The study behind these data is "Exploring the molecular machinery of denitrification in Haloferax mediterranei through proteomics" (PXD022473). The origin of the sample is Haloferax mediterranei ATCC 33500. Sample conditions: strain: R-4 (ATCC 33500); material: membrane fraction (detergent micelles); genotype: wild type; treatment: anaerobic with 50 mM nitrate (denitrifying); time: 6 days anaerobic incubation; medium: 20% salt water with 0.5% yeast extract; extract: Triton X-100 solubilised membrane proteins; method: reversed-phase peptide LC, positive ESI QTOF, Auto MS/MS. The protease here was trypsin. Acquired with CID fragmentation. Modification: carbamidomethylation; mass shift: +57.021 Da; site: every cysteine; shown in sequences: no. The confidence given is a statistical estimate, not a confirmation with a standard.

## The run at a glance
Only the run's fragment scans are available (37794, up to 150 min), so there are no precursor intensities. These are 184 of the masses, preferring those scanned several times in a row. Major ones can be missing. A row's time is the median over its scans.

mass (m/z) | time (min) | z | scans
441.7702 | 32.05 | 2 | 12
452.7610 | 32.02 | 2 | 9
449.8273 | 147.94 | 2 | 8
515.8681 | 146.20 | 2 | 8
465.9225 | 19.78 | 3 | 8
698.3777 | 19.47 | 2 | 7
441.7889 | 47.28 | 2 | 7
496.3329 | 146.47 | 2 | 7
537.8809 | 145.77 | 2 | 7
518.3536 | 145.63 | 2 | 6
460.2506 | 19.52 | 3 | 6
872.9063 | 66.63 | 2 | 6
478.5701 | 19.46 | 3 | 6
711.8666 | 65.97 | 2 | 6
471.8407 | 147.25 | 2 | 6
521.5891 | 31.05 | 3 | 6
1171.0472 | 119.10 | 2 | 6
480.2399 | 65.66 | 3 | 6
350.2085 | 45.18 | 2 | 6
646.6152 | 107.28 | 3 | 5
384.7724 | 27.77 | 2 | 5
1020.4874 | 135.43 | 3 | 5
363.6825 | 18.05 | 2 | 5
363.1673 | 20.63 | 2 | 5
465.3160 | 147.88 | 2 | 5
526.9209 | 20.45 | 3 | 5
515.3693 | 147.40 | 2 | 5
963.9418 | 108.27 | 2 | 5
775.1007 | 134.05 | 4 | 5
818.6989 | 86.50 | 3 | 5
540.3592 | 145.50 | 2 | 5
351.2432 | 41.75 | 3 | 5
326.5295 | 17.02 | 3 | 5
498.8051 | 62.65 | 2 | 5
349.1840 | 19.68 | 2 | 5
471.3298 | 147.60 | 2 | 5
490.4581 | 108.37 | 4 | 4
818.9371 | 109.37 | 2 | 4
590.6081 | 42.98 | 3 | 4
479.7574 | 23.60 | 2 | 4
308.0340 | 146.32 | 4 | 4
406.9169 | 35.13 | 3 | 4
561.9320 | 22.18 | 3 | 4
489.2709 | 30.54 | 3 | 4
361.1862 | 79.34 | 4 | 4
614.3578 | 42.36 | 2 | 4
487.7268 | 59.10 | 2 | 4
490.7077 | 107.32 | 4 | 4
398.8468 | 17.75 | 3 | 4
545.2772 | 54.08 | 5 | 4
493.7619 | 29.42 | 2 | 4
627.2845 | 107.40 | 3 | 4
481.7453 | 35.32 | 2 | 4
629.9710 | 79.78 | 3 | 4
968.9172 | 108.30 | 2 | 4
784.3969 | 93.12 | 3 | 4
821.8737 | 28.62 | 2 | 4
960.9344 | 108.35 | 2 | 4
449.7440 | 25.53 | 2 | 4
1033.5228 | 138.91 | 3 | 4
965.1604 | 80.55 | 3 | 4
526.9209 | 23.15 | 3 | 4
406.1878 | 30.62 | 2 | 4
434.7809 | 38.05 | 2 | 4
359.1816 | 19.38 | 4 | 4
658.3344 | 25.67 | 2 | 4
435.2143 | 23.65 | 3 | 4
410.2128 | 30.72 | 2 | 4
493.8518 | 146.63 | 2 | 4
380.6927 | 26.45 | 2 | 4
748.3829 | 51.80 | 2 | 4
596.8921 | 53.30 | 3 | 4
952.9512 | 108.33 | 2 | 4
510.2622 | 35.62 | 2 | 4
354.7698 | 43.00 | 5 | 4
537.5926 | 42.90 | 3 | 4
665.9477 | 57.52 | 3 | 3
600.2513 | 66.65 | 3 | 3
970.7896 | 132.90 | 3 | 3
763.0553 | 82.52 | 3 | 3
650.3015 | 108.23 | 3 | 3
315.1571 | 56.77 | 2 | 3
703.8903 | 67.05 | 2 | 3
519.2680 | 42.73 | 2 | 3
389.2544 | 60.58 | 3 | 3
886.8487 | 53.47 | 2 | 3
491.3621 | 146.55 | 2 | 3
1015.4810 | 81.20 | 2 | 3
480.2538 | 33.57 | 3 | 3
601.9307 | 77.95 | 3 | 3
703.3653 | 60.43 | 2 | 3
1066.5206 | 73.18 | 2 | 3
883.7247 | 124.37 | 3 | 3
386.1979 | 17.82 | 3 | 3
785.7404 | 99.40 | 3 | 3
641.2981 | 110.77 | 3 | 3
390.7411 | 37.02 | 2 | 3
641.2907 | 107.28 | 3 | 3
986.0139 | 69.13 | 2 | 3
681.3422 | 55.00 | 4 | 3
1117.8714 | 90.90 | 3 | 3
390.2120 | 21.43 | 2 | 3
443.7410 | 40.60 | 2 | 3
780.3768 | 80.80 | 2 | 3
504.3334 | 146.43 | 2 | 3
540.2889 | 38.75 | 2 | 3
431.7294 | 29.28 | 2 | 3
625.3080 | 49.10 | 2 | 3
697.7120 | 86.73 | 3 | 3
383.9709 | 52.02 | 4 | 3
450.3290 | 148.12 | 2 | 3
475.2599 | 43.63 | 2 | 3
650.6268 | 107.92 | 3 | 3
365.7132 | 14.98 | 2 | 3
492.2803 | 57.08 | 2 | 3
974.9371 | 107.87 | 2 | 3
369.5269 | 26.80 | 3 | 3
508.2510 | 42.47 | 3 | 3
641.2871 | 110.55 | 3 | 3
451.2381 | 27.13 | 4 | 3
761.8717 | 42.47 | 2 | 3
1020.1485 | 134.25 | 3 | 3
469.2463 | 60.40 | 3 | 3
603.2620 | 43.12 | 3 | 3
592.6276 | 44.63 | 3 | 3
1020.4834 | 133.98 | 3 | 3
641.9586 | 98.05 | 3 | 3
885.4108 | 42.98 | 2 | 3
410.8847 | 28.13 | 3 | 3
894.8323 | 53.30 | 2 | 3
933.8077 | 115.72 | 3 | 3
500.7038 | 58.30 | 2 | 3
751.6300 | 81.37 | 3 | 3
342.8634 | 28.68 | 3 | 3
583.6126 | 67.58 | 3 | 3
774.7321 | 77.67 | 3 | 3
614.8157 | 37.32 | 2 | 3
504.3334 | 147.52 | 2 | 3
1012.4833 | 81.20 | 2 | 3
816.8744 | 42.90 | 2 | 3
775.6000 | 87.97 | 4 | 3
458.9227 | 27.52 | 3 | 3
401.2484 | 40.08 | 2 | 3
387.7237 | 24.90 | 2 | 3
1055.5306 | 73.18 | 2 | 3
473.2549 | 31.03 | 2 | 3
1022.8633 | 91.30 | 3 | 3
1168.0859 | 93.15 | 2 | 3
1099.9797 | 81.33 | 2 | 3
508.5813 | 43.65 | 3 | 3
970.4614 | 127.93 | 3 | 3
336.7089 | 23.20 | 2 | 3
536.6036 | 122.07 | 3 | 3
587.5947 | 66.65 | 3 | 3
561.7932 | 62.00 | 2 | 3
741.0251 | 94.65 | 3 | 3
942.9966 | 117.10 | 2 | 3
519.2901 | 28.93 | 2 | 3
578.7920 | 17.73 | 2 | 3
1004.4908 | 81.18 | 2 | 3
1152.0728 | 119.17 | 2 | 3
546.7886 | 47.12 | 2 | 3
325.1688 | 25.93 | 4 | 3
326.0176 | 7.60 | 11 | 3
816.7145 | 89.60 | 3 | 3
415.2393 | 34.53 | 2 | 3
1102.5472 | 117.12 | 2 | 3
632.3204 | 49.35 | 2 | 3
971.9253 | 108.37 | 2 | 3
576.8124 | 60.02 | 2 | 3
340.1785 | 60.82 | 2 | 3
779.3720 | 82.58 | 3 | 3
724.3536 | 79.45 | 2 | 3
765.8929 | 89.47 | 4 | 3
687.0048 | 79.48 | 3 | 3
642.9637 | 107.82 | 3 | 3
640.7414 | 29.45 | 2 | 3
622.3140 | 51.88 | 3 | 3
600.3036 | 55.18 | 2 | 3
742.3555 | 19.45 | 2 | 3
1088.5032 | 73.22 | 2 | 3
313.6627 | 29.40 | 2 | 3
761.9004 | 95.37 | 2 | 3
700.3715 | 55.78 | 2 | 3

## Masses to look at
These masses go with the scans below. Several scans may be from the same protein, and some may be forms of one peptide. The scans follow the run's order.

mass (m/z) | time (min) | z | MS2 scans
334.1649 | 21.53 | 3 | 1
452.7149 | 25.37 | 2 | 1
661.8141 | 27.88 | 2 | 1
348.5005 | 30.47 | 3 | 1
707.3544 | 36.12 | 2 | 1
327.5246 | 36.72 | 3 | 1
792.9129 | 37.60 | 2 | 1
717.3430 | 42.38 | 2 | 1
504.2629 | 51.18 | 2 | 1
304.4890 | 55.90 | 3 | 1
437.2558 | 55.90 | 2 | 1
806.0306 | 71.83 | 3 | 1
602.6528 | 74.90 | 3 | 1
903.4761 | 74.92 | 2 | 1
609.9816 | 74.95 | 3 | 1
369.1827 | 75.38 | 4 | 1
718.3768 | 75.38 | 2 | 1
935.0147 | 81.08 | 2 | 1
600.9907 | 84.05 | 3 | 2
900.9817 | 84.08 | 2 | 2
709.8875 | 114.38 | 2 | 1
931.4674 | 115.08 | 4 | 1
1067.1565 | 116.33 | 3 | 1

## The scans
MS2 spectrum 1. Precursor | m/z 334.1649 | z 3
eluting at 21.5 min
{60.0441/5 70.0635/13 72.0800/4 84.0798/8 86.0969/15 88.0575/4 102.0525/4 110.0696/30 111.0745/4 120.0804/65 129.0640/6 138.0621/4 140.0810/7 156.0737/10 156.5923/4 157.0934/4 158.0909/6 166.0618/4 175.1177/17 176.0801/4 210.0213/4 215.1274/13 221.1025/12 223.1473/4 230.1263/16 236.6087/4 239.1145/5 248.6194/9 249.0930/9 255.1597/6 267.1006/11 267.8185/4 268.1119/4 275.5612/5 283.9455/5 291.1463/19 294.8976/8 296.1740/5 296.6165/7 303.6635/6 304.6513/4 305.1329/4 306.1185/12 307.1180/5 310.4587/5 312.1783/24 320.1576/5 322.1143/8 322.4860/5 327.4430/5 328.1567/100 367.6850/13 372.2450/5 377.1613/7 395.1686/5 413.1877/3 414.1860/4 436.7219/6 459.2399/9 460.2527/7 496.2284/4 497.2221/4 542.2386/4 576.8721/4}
Top candidate: EHGAFFHR - 0.98
Explained peaks:
175.1177 → y1+
312.1783 → y2+
156.5923 → y2++
459.2399 → y3+
230.1263 → y3++
303.6635 → y4++
367.6850 → y6++
291.1463 → y7+++
395.1686 → b4+
542.2386 → b5+
158.0909 → y1-NH3+
306.1185 → b3-H2O+
377.1613 → b4-H2O+
239.1145 → a2+
328.1567 → prec-H2O+++
129.0640 → GA internal
110.0696 → imm(H)
120.0804 → imm(F)
111.0745 → imm(H) 13C

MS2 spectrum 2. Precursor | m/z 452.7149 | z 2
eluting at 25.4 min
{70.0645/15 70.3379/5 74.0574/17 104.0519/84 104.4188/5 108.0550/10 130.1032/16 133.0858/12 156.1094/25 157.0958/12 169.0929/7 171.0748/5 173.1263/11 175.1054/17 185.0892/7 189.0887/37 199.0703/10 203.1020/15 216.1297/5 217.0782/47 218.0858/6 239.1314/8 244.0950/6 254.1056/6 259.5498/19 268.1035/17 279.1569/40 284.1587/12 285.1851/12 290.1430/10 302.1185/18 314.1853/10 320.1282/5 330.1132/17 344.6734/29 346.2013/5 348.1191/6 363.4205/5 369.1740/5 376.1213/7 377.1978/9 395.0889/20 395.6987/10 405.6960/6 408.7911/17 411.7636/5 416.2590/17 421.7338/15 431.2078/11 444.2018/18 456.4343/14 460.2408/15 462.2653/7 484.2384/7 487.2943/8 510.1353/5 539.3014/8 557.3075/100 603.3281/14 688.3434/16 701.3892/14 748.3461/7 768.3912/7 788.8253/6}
Top candidate: DTMPAVDR - 0.65; other - 0.35
Explained peaks:
290.1430 → y2+
460.2408 → y4+
557.3075 → y5+
279.1569 → y5++
688.3434 → y6+
344.6734 → y6++
217.0782 → b2+
348.1191 → b3+
539.3014 → y5-H2O+
199.0703 → b2-H2O+
330.1132 → b3-H2O+
189.0887 → a2+
320.1282 → a3+
444.2018 → prec-NH3++
70.0645 → imm(P)
104.0519 → imm(M)

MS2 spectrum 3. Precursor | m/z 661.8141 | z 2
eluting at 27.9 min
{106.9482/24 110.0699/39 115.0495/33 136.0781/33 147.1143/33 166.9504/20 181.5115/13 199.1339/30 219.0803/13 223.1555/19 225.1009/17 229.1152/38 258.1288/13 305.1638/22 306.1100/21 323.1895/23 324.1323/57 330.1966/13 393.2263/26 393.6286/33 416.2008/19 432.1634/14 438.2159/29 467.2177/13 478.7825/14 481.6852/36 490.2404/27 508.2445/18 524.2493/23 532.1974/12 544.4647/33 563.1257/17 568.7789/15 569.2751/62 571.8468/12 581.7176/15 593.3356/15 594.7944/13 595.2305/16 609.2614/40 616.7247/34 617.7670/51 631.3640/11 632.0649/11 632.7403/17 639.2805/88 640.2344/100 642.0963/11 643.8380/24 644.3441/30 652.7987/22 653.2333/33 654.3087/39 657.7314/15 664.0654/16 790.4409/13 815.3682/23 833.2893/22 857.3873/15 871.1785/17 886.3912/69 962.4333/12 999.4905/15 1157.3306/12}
Top candidate: ADHLAQYGYER - 0.99
Explained peaks:
467.2177 → y3+
524.2493 → y4+
815.3682 → y6+
886.3912 → y7+
999.4905 → y8+
568.7789 → y9++
324.1323 → b3+
508.2445 → b5+
617.7670 → y10-NH3++
490.2404 → b5-H2O+
652.7987 → prec-H2O++
110.0699 → imm(H)
136.0781 → imm(Y)

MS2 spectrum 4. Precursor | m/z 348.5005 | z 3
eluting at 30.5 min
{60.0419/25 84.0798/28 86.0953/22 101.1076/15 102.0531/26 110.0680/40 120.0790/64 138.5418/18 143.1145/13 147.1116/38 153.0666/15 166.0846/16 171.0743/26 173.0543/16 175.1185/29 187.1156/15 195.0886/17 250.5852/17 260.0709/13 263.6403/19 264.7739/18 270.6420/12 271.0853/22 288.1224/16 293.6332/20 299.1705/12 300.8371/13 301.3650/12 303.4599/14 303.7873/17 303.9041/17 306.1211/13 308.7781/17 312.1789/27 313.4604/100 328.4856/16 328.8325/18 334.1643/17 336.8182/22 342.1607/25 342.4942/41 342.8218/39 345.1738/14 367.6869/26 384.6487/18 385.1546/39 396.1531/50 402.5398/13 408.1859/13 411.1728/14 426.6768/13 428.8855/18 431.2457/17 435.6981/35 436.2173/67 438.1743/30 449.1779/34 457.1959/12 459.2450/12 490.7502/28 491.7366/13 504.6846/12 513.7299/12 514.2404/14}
Against scan 1, this peptide measures about 43.01 Da heavier. Recurring here: that scan's y1+, y2+, y3+ and y6++. Shifted by that mass: scan 1's b4+ to 438.1743.
Top candidate: [+43.0058]-EHGAFFHR - 0.80; other - 0.20
Explained peaks:
175.1185 → y1+
312.1789 → y2+
459.2450 → y3+
367.6869 → y6++
436.2173 → y7++
173.0543 → b1+
438.1743 → b4+
342.4942 → prec-H2O+++
342.8218 → prec-NH3+++
120.0790 → imm(F)

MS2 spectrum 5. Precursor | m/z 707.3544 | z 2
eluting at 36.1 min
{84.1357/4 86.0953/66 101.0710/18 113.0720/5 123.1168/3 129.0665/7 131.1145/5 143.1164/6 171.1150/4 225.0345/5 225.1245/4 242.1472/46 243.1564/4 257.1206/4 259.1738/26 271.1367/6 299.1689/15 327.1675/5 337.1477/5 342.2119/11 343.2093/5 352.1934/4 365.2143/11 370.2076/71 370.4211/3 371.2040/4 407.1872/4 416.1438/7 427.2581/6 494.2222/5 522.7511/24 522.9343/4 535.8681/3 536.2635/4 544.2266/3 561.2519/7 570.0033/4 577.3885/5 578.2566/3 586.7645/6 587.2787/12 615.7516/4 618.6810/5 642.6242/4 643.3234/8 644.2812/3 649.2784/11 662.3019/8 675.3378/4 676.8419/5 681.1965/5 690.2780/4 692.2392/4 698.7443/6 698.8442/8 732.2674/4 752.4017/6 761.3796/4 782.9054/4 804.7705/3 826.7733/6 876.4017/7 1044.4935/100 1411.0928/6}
Top candidate: AGLQPADVTEQER - 0.99
Explained peaks:
561.2519 → y4+
662.3019 → y5+
761.3796 → y6+
876.4017 → y7+
1044.4935 → y9+
522.7511 → y9++
643.3234 → y11++
129.0665 → b2+
242.1472 → b3+
370.2076 → b4+
752.4017 → b8+
544.2266 → y4-NH3+
578.2566 → y10-NH3++
352.1934 → b4-H2O+
101.0710 → a2+
342.2119 → a4+
698.8442 → prec-NH3++
299.1689 → GLQ internal
86.0953 → imm(L/I)

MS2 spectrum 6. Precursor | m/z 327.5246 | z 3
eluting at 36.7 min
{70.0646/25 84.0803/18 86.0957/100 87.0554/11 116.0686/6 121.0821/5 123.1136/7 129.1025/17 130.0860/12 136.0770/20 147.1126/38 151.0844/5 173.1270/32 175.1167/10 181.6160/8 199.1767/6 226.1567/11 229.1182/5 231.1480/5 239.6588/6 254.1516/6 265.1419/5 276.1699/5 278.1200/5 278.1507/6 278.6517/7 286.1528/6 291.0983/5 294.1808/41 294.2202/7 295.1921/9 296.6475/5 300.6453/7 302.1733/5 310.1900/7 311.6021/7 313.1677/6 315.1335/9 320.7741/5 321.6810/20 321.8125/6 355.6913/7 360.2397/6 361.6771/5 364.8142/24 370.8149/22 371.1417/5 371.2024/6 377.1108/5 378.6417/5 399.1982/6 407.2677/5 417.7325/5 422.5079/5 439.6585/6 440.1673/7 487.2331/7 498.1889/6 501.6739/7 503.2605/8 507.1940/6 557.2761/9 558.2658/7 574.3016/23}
Top candidate: KPYNALFK - 0.99
Explained peaks:
147.1126 → y1+
294.1808 → y2+
407.2677 → y3+
239.6588 → y4++
226.1567 → b2+
503.2605 → b4+
574.3016 → b5+
417.7325 → b7++
129.1025 → y1-H2O+
130.0860 → y1-NH3+
276.1699 → y2-H2O+
371.2024 → b3-H2O+
557.2761 → b5-NH3+
278.6517 → b5-H2O++
70.0646 → imm(P)
84.0803 → imm(K-NH3)
86.0957 → imm(L/I)
87.0554 → imm(N)
136.0770 → imm(Y)

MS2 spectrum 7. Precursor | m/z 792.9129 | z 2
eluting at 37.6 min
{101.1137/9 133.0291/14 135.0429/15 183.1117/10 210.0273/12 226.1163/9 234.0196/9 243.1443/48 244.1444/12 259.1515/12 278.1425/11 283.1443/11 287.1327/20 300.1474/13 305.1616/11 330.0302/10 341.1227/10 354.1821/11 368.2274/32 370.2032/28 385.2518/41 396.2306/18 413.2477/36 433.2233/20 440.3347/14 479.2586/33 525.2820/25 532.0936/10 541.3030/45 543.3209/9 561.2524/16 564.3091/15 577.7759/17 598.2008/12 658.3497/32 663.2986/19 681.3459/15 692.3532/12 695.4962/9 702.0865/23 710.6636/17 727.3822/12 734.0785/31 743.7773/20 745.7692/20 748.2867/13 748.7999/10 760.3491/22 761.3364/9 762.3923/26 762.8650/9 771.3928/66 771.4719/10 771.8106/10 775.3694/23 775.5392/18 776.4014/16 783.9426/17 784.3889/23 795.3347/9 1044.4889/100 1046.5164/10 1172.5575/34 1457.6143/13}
Top candidate: none found

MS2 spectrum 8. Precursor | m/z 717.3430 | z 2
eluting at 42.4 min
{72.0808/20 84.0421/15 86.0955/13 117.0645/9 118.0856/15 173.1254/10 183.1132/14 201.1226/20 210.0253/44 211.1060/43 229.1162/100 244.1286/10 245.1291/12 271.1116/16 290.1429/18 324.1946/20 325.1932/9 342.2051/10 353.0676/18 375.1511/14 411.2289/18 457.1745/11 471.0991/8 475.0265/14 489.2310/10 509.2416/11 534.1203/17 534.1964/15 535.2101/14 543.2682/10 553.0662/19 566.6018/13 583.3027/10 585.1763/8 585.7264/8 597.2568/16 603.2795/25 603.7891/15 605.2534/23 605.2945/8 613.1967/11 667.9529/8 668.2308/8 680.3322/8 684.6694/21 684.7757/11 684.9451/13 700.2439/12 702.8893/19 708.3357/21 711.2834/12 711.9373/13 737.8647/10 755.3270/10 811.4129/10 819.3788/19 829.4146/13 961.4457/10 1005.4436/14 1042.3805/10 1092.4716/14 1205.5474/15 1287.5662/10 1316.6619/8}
Top candidate: EVLSGETLAEDDR - 0.99
Explained peaks:
290.1429 → y2+
605.2534 → y5+
819.3788 → y7+
1005.4436 → y9+
1092.4716 → y10+
1205.5474 → y11+
603.2795 → y11++
229.1162 → b2+
342.2051 → b3+
829.4146 → b8+
211.1060 → b2-H2O+
324.1946 → b3-H2O+
811.4129 → b8-H2O+
201.1226 → a2+
708.3357 → prec-H2O++
375.1511 → SGET internal
72.0808 → imm(V)
86.0955 → imm(L/I)

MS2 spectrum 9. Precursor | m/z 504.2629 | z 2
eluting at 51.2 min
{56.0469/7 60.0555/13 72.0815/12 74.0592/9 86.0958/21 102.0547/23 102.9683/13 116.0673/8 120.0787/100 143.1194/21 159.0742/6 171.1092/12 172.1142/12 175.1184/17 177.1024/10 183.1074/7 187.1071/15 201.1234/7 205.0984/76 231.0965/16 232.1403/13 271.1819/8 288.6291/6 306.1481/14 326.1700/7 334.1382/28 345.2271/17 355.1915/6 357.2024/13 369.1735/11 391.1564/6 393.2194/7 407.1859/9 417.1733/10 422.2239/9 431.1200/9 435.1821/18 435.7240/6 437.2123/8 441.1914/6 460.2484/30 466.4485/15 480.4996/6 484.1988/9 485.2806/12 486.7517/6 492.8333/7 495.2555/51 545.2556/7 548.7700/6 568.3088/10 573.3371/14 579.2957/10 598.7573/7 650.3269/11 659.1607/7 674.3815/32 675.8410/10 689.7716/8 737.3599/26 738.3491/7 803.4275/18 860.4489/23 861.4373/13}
Top candidate: FGETIDLGR - 0.99
Explained peaks:
175.1184 → y1+
232.1403 → y2+
345.2271 → y3+
460.2484 → y4+
573.3371 → y5+
674.3815 → y6+
803.4275 → y7+
860.4489 → y8+
205.0984 → b2+
334.1382 → b3+
435.1821 → b4+
417.1733 → b4-H2O+
177.1024 → a2+
306.1481 → a3+
495.2555 → prec-H2O++
231.0965 → ET internal
74.0592 → imm(T)
86.0958 → imm(L/I)
102.0547 → imm(E)
120.0787 → imm(F)

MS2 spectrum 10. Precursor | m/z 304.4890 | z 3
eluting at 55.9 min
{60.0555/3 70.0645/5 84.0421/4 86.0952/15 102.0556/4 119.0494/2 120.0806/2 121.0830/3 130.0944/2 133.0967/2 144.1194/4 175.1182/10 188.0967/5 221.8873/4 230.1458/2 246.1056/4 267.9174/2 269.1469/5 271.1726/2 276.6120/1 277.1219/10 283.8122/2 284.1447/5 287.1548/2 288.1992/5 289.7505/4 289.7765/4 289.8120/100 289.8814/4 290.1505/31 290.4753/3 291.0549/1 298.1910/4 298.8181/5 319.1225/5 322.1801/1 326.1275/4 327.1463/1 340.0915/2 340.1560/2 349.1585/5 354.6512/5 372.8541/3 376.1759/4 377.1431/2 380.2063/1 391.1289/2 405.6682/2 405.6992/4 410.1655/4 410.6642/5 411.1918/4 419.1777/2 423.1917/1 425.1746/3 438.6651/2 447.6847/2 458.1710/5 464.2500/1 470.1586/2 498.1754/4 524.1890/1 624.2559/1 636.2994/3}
Top candidate: TLLEELR + a calcium ion in place of two protons (+37.947 Da) (site open) - 0.40; other - 0.60
Explained peaks:
175.1182 → y1+
288.1992 → y2+
349.1585 → y5++
405.6992 → y6++
271.1726 → y2-NH3+
340.1560 → y5-H2O++
84.0421 → imm(E-H2O)
86.0952 → imm(L/I)

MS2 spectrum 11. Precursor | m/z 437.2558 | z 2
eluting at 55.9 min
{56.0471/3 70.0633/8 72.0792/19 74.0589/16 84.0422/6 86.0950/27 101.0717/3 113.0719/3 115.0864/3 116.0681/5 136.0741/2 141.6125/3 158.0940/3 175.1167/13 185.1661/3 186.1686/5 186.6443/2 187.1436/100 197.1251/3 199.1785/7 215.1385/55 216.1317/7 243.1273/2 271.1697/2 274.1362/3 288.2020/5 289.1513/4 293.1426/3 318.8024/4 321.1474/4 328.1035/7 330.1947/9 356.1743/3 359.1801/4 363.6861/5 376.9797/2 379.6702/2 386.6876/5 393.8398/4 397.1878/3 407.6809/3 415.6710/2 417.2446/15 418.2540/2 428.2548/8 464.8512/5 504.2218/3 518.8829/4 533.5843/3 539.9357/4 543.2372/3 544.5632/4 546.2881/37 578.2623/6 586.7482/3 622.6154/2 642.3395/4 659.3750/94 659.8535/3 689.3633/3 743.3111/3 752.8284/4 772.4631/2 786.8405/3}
Top candidate: TLLEELR - 0.99
Explained peaks:
175.1167 → y1+
288.2020 → y2+
417.2446 → y3+
546.2881 → y4+
659.3750 → y5+
330.1947 → y5++
772.4631 → y6+
215.1385 → b2+
158.0940 → y1-NH3+
642.3395 → y5-NH3+
197.1251 → b2-H2O+
74.0589 → a1+
187.1436 → a2+
428.2548 → prec-H2O++
86.0950 → imm(L/I)

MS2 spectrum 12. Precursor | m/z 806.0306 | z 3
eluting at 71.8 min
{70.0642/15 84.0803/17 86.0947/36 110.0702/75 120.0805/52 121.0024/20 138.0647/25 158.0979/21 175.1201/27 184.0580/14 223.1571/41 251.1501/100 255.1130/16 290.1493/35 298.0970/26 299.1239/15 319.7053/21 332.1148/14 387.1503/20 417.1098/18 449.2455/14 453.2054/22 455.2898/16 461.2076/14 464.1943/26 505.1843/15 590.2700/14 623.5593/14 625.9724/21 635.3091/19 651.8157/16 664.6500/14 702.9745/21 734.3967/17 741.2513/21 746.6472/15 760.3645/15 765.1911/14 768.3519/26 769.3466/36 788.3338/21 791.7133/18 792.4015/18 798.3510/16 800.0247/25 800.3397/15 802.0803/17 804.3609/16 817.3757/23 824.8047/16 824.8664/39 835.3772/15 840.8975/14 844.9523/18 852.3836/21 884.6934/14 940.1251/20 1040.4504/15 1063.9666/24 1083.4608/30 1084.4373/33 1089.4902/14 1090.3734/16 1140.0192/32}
Top candidate: HLSDSIDPEFEGTHLFEGDDR - 0.45; other - 0.55
Explained peaks:
175.1201 → y1+
290.1493 → y2+
1089.4902 → y9+
824.8664 → y14++
1083.4608 → y19++
1140.0192 → y20++
251.1501 → b2+
453.2054 → b4+
768.3519 → b7+
1063.9666 → b19++
635.3091 → b6-H2O+
223.1571 → a2+
800.0247 → prec-H2O+++
800.3397 → prec-NH3+++
70.0642 → imm(P)
86.0947 → imm(L/I)
110.0702 → imm(H)
120.0805 → imm(F)

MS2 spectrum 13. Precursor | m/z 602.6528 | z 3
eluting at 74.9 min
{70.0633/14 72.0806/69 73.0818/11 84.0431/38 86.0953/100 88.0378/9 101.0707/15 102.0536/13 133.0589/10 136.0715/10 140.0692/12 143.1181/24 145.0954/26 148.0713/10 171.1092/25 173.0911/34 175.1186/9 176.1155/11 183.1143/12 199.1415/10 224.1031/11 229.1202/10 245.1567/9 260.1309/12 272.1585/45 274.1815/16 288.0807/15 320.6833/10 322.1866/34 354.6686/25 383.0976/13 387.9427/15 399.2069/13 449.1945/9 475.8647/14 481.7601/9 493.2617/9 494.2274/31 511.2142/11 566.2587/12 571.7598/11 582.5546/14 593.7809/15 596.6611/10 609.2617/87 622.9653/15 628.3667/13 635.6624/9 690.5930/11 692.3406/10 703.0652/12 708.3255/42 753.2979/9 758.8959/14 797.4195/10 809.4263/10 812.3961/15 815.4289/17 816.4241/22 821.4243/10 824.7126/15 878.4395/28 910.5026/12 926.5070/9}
Top candidate: TAVVGTQTGIGLVDGDFR - 0.99
Explained peaks:
175.1186 → y1+
322.1866 → y2+
494.2274 → y4+
609.2617 → y5+
708.3255 → y6+
354.6686 → y6++
821.4243 → y7+
878.4395 → y8+
173.0911 → b2+
272.1585 → b3+
815.4289 → b9+
758.8959 → y15-H2O++
797.4195 → b9-H2O+
910.5026 → b10-H2O+
145.0954 → a2+
199.1415 → VV internal
288.0807 → DGD internal
72.0806 → imm(V)
84.0431 → imm(Q-NH3)
86.0953 → imm(L/I)
88.0378 → imm(D)
101.0707 → imm(Q)

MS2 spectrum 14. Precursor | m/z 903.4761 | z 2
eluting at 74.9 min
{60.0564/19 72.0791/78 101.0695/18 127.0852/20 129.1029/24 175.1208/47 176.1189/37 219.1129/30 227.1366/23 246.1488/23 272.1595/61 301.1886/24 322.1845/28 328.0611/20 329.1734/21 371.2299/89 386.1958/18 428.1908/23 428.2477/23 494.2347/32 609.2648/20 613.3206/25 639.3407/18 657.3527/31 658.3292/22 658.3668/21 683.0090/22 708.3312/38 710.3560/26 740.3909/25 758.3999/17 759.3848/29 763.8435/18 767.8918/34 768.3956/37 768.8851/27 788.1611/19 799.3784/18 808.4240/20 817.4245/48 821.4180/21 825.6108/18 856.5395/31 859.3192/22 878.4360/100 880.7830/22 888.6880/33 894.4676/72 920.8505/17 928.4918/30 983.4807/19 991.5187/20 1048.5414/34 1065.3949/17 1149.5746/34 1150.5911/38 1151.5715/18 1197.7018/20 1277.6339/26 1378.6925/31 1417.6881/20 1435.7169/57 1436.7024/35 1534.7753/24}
The same neutral mass as scan 13, at another charge and at about the same time. Shared peaks include scan 13's b3+, y1+, y2+, y4+, y5+, y6+, y7+ and y8+.
Top candidate: TAVVGTQTGIGLVDGDFR - 0.99
Explained peaks:
175.1208 → y1+
322.1845 → y2+
494.2347 → y4+
609.2648 → y5+
708.3312 → y6+
821.4180 → y7+
878.4360 → y8+
991.5187 → y9+
1048.5414 → y10+
1149.5746 → y11+
1277.6339 → y12+
1378.6925 → y13+
1435.7169 → y14+
1534.7753 → y15+
767.8918 → y15++
817.4245 → y16++
272.1595 → b3+
371.2299 → b4+
428.2477 → b5+
657.3527 → b7+
758.3999 → b8+
928.4918 → b10+
1197.7018 → b13+
1417.6881 → y14-H2O+
759.3848 → y15-NH3++
808.4240 → y16-H2O++
639.3407 → b7-H2O+
740.3909 → b8-H2O+
894.4676 → prec-H2O++
72.0791 → imm(V)
101.0695 → imm(Q)
768.3956 → y15++ 13C

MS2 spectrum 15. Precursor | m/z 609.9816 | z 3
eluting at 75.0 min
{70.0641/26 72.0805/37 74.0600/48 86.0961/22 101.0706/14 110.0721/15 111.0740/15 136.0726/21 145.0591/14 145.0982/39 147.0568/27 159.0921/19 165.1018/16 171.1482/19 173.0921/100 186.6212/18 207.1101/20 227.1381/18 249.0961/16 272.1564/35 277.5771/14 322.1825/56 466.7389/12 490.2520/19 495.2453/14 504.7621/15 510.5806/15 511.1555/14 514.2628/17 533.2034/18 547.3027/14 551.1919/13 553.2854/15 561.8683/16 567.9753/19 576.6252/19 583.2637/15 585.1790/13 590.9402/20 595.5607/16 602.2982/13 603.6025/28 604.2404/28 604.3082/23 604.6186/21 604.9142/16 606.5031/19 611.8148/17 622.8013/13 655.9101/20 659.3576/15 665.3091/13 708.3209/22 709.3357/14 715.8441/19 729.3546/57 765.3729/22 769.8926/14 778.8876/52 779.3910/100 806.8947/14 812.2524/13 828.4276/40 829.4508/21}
Top candidate: no confident match

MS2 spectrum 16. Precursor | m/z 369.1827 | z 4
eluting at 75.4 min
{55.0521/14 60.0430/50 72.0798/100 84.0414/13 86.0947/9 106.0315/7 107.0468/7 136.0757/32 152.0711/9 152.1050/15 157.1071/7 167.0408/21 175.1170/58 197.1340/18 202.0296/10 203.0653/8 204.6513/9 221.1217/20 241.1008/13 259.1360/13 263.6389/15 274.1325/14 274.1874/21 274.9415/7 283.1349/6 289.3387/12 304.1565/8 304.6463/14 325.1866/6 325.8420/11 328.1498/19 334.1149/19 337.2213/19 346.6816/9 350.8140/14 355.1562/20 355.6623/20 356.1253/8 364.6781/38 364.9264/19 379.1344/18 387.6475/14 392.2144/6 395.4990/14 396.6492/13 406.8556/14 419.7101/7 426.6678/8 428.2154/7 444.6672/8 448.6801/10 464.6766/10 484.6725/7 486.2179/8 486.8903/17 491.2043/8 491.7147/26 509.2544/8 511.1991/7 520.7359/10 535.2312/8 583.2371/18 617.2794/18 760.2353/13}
Top candidate: unassigned

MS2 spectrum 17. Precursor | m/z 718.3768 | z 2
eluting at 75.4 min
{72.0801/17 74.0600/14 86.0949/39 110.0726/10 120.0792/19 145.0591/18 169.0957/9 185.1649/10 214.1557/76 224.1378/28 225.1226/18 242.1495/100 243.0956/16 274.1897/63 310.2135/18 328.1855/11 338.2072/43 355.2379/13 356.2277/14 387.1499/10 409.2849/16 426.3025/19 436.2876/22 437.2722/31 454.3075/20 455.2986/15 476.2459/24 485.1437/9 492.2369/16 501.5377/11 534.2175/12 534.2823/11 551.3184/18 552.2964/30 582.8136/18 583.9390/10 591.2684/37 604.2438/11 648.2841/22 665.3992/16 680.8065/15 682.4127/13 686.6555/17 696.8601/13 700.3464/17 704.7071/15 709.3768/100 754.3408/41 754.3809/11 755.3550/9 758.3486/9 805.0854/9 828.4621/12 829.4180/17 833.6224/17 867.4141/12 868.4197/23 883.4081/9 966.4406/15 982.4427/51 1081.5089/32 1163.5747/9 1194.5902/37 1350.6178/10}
Top candidate: QLLVDLYDSDVR - 0.99
Explained peaks:
274.1897 → y2+
476.2459 → y4+
591.2684 → y5+
754.3408 → y6+
867.4141 → y7+
982.4427 → y8+
1081.5089 → y9+
1194.5902 → y10+
242.1495 → b2+
355.2379 → b3+
454.3075 → b4+
682.4127 → b6+
224.1378 → b2-H2O+
225.1226 → b2-NH3+
338.2072 → b3-NH3+
436.2876 → b4-H2O+
437.2722 → b4-NH3+
551.3184 → b5-H2O+
552.2964 → b5-NH3+
665.3992 → b6-NH3+
828.4621 → b7-NH3+
214.1557 → a2+
709.3768 → prec-H2O++
328.1855 → LVD internal
72.0801 → imm(V)
86.0949 → imm(L/I)

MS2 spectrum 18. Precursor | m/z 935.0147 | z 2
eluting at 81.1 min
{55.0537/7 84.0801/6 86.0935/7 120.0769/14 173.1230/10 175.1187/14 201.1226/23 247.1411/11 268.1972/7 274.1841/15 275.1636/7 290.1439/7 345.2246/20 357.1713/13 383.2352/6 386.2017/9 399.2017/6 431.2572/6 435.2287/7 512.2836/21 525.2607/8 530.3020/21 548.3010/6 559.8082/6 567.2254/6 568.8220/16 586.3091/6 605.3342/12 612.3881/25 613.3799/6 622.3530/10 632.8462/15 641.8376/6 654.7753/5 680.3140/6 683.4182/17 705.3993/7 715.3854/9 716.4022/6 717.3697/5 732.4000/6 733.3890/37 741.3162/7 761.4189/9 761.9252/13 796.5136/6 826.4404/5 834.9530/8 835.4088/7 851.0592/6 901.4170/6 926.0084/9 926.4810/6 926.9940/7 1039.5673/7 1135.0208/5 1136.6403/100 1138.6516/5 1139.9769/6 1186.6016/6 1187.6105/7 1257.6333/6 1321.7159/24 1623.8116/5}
Top candidate: TVFSLGQPNEIAPAVAVR - 0.99
Explained peaks:
175.1187 → y1+
274.1841 → y2+
345.2246 → y3+
612.3881 → y6+
683.4182 → y7+
796.5136 → y8+
1136.6403 → y11+
568.8220 → y11++
632.8462 → y12++
1321.7159 → y13+
761.4189 → y15++
834.9530 → y16++
201.1226 → b2+
435.2287 → b4+
548.3010 → b5+
605.3342 → b6+
733.3890 → b7+
1186.6016 → b11+
1257.6333 → b12+
826.4404 → y16-NH3++
530.3020 → b5-H2O+
715.3854 → b7-H2O+
926.4810 → b9-H2O+
926.0084 → prec-H2O++
247.1411 → VF internal
386.2017 → SLGQ internal
525.2607 → PNEIA internal
86.0935 → imm(L/I)
761.9252 → y15++ 13C
1187.6105 → b11+ 13C

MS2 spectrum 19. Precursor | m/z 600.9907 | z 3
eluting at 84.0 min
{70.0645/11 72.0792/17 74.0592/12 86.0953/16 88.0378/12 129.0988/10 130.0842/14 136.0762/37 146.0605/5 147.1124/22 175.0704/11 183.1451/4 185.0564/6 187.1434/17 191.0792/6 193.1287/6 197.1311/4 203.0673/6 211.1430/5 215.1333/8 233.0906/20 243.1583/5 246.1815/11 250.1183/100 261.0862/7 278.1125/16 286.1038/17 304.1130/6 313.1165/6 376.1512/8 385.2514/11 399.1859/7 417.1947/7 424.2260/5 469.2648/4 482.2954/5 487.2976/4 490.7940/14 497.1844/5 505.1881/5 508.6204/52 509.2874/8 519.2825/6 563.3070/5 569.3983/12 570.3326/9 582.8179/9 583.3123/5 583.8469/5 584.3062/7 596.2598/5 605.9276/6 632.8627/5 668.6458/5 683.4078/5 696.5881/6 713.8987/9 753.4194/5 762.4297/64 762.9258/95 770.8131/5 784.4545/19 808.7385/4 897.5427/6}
Top candidate: NYPYDELTHVPLIVK - 0.90
Explained peaks:
147.1124 → y1+
74.0592 → y1++
246.1815 → y2+
569.3983 → y5+
713.8987 → y12++
762.4297 → y13++
508.6204 → y13+++
278.1125 → b2+
130.0842 → y1-NH3+
753.4194 → y13-H2O++
261.0862 → b2-NH3+
250.1183 → a2+
211.1430 → PL internal
376.1512 → PYD internal
505.1881 → PYDE internal
70.0645 → imm(P)
72.0792 → imm(V)
86.0953 → imm(L/I)
88.0378 → imm(D)
136.0762 → imm(Y)
762.9258 → y13++ 13C

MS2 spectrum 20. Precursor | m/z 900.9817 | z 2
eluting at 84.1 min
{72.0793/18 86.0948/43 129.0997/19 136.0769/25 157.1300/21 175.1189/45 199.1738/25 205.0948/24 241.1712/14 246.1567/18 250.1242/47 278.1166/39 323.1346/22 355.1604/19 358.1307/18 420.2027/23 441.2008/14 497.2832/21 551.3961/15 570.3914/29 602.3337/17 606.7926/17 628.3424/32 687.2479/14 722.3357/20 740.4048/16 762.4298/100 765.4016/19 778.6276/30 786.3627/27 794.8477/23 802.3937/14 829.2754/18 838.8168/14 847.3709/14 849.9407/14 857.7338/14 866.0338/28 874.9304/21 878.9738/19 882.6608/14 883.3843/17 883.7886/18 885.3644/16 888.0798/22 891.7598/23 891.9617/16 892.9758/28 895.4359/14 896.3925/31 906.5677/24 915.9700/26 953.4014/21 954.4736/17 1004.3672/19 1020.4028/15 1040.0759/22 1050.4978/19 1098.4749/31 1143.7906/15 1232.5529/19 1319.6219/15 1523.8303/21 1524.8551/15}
Top candidate: NYPYDELTHVPLIVK - 0.60; other - 0.40
Explained peaks:
906.5677 → y8+
1523.8303 → y13+
762.4298 → y13++
278.1166 → b2+
1232.5529 → b10+
891.9617 → prec-H2O++
72.0793 → imm(V)
86.0948 → imm(L/I)
136.0769 → imm(Y)

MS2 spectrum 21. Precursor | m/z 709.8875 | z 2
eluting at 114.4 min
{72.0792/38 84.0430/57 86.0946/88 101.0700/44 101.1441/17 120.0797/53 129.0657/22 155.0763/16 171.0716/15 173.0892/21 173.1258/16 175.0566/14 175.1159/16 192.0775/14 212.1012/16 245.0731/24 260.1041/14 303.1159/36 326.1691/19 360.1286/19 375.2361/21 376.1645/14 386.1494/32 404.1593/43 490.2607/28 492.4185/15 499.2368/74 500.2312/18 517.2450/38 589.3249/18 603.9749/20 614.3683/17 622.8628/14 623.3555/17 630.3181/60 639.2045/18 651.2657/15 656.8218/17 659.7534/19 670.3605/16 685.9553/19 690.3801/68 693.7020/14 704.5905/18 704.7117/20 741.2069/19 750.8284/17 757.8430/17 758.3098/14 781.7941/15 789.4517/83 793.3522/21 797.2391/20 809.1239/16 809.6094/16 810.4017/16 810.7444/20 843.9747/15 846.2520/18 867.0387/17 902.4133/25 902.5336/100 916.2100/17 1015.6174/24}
Top candidate: [+43.0058]-MQTLLVTVDSLR - 0.90
Explained peaks:
175.1159 → y1+
375.2361 → y3+
490.2607 → y4+
589.3249 → y5+
690.3801 → y6+
789.4517 → y7+
902.5336 → y8+
1015.6174 → y9+
622.8628 → y11++
175.0566 → b1+
303.1159 → b2+
404.1593 → b3+
517.2450 → b4+
630.3181 → b5+
386.1494 → b3-H2O+
499.2368 → b4-H2O+
376.1645 → a3+
72.0792 → imm(V)
86.0946 → imm(L/I)
101.0700 → imm(Q)

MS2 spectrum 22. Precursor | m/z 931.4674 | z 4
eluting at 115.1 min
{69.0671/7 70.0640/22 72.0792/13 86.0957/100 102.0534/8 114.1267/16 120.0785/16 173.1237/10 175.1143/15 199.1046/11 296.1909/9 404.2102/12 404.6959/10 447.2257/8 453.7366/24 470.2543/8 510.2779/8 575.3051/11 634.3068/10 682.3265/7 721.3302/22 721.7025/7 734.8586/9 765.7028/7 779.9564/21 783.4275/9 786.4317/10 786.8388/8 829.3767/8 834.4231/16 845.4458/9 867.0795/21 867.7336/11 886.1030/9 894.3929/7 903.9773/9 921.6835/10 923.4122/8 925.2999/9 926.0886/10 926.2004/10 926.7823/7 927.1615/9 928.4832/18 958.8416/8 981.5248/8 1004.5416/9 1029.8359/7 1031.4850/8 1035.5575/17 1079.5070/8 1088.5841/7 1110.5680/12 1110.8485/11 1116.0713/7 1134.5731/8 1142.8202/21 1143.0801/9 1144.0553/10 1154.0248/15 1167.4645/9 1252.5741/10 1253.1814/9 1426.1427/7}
Top candidate: ISIPSFQTSHHLAYEAMDEFPTIASILSAEGETK selected as M+2 - 0.60; other - 0.40
Explained peaks:
634.3068 → y6+
721.3302 → y7+
834.4231 → y8+
1079.5070 → b19++
1029.8359 → b28+++
70.0640 → imm(P)
86.0957 → imm(L/I)
120.0785 → imm(F)

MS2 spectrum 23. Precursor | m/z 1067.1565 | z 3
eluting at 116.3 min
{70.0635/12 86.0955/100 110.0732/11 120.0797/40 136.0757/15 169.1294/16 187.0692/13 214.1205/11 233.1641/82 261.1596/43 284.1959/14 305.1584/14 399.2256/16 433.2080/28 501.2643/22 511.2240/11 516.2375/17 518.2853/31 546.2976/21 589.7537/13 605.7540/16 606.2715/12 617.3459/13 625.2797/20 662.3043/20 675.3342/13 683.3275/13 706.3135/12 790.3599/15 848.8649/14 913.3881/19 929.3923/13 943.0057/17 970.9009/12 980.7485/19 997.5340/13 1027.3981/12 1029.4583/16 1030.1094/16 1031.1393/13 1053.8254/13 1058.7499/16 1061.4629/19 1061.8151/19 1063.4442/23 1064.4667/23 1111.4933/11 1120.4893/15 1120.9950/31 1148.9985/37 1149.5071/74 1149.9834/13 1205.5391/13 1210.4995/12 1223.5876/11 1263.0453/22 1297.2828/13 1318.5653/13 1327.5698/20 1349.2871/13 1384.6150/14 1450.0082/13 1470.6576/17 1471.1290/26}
Top candidate: LFDGLEDLGLWDECNVLFSSDHGEEFR - 0.99
Explained peaks:
1063.4442 → y9+
1210.4995 → y10+
605.7540 → y10++
662.3043 → y11++
848.8649 → y14++
913.3881 → y15++
970.9009 → y16++
1120.4893 → y18++
1148.9985 → y19++
1205.5391 → y20++
1263.0453 → y21++
1327.5698 → y22++
1029.4583 → y26+++
261.1596 → b2+
433.2080 → b4+
546.2976 → b5+
675.3342 → b6+
790.3599 → b7+
305.1584 → y2-NH3+
1111.4933 → y18-H2O++
1318.5653 → y22-H2O++
233.1641 → a2+
1061.4629 → prec-NH3+++
187.0692 → GE internal
284.1959 → LGL internal
399.2256 → DLGL internal
86.0955 → imm(L/I)
110.0732 → imm(H)
120.0797 → imm(F)
1120.9950 → y18++ 13C
1149.5071 → y19++ 13C

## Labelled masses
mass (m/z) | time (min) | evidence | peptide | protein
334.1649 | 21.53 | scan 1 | EHGAFFHR | yidJ
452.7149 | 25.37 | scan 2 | DTMPAVDR (uncertain) | yidJ, if the peptide is right
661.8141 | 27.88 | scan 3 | ADHLAQYGYER | yidJ
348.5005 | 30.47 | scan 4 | [+43.0058]-EHGAFFHR (uncertain) | yidJ, if the peptide is right
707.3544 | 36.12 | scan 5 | AGLQPADVTEQER | yidJ
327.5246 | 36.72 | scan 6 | KPYNALFK | yidJ
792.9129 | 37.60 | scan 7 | unassigned | -
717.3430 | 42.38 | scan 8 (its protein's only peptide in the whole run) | EVLSGETLAEDDR | gch3 (rests on one peptide)
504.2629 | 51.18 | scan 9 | FGETIDLGR | yidJ
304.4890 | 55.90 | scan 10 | TLLEELR plus a calcium ion in place of two protons (+37.947 Da), site not determined (only a guess) | yidJ, if the peptide is right
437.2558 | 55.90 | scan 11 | TLLEELR | yidJ
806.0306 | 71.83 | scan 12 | HLSDSIDPEFEGTHLFEGDDR (only a guess) | yidJ, if the peptide is right
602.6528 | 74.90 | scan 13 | TAVVGTQTGIGLVDGDFR | yidJ
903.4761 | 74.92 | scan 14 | TAVVGTQTGIGLVDGDFR | yidJ
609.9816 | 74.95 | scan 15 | unassigned | -
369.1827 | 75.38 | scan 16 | unassigned | -
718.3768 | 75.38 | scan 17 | QLLVDLYDSDVR | yidJ
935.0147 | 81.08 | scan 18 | TVFSLGQPNEIAPAVAVR | yidJ
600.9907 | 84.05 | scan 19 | NYPYDELTHVPLIVK | yidJ
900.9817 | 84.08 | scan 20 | NYPYDELTHVPLIVK (uncertain) | yidJ, if the peptide is right
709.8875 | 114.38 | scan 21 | [+43.0058]-MQTLLVTVDSLR | yidJ
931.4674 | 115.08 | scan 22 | ISIPSFQTSHHLAYEAMDEFPTIASILSAEGETK selected as M+2 (uncertain) | yidJ, if the peptide is right
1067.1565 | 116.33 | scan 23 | LFDGLEDLGLWDECNVLFSSDHGEEFR | yidJ

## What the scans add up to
- Scans 1, 3, 5, 6, 9, 11, 13, 14, 17, 18, 19, 21 and 23: 12 peptides of Sulfatase (yidJ, I3R1T9). These scans cover residues 1-23, 85-111, 123-129, 157-164, 234-258, 267-316 and 364-381 of its 458 residues. Scans 2, 4, 10, 12, 20 and 22 may belong here too.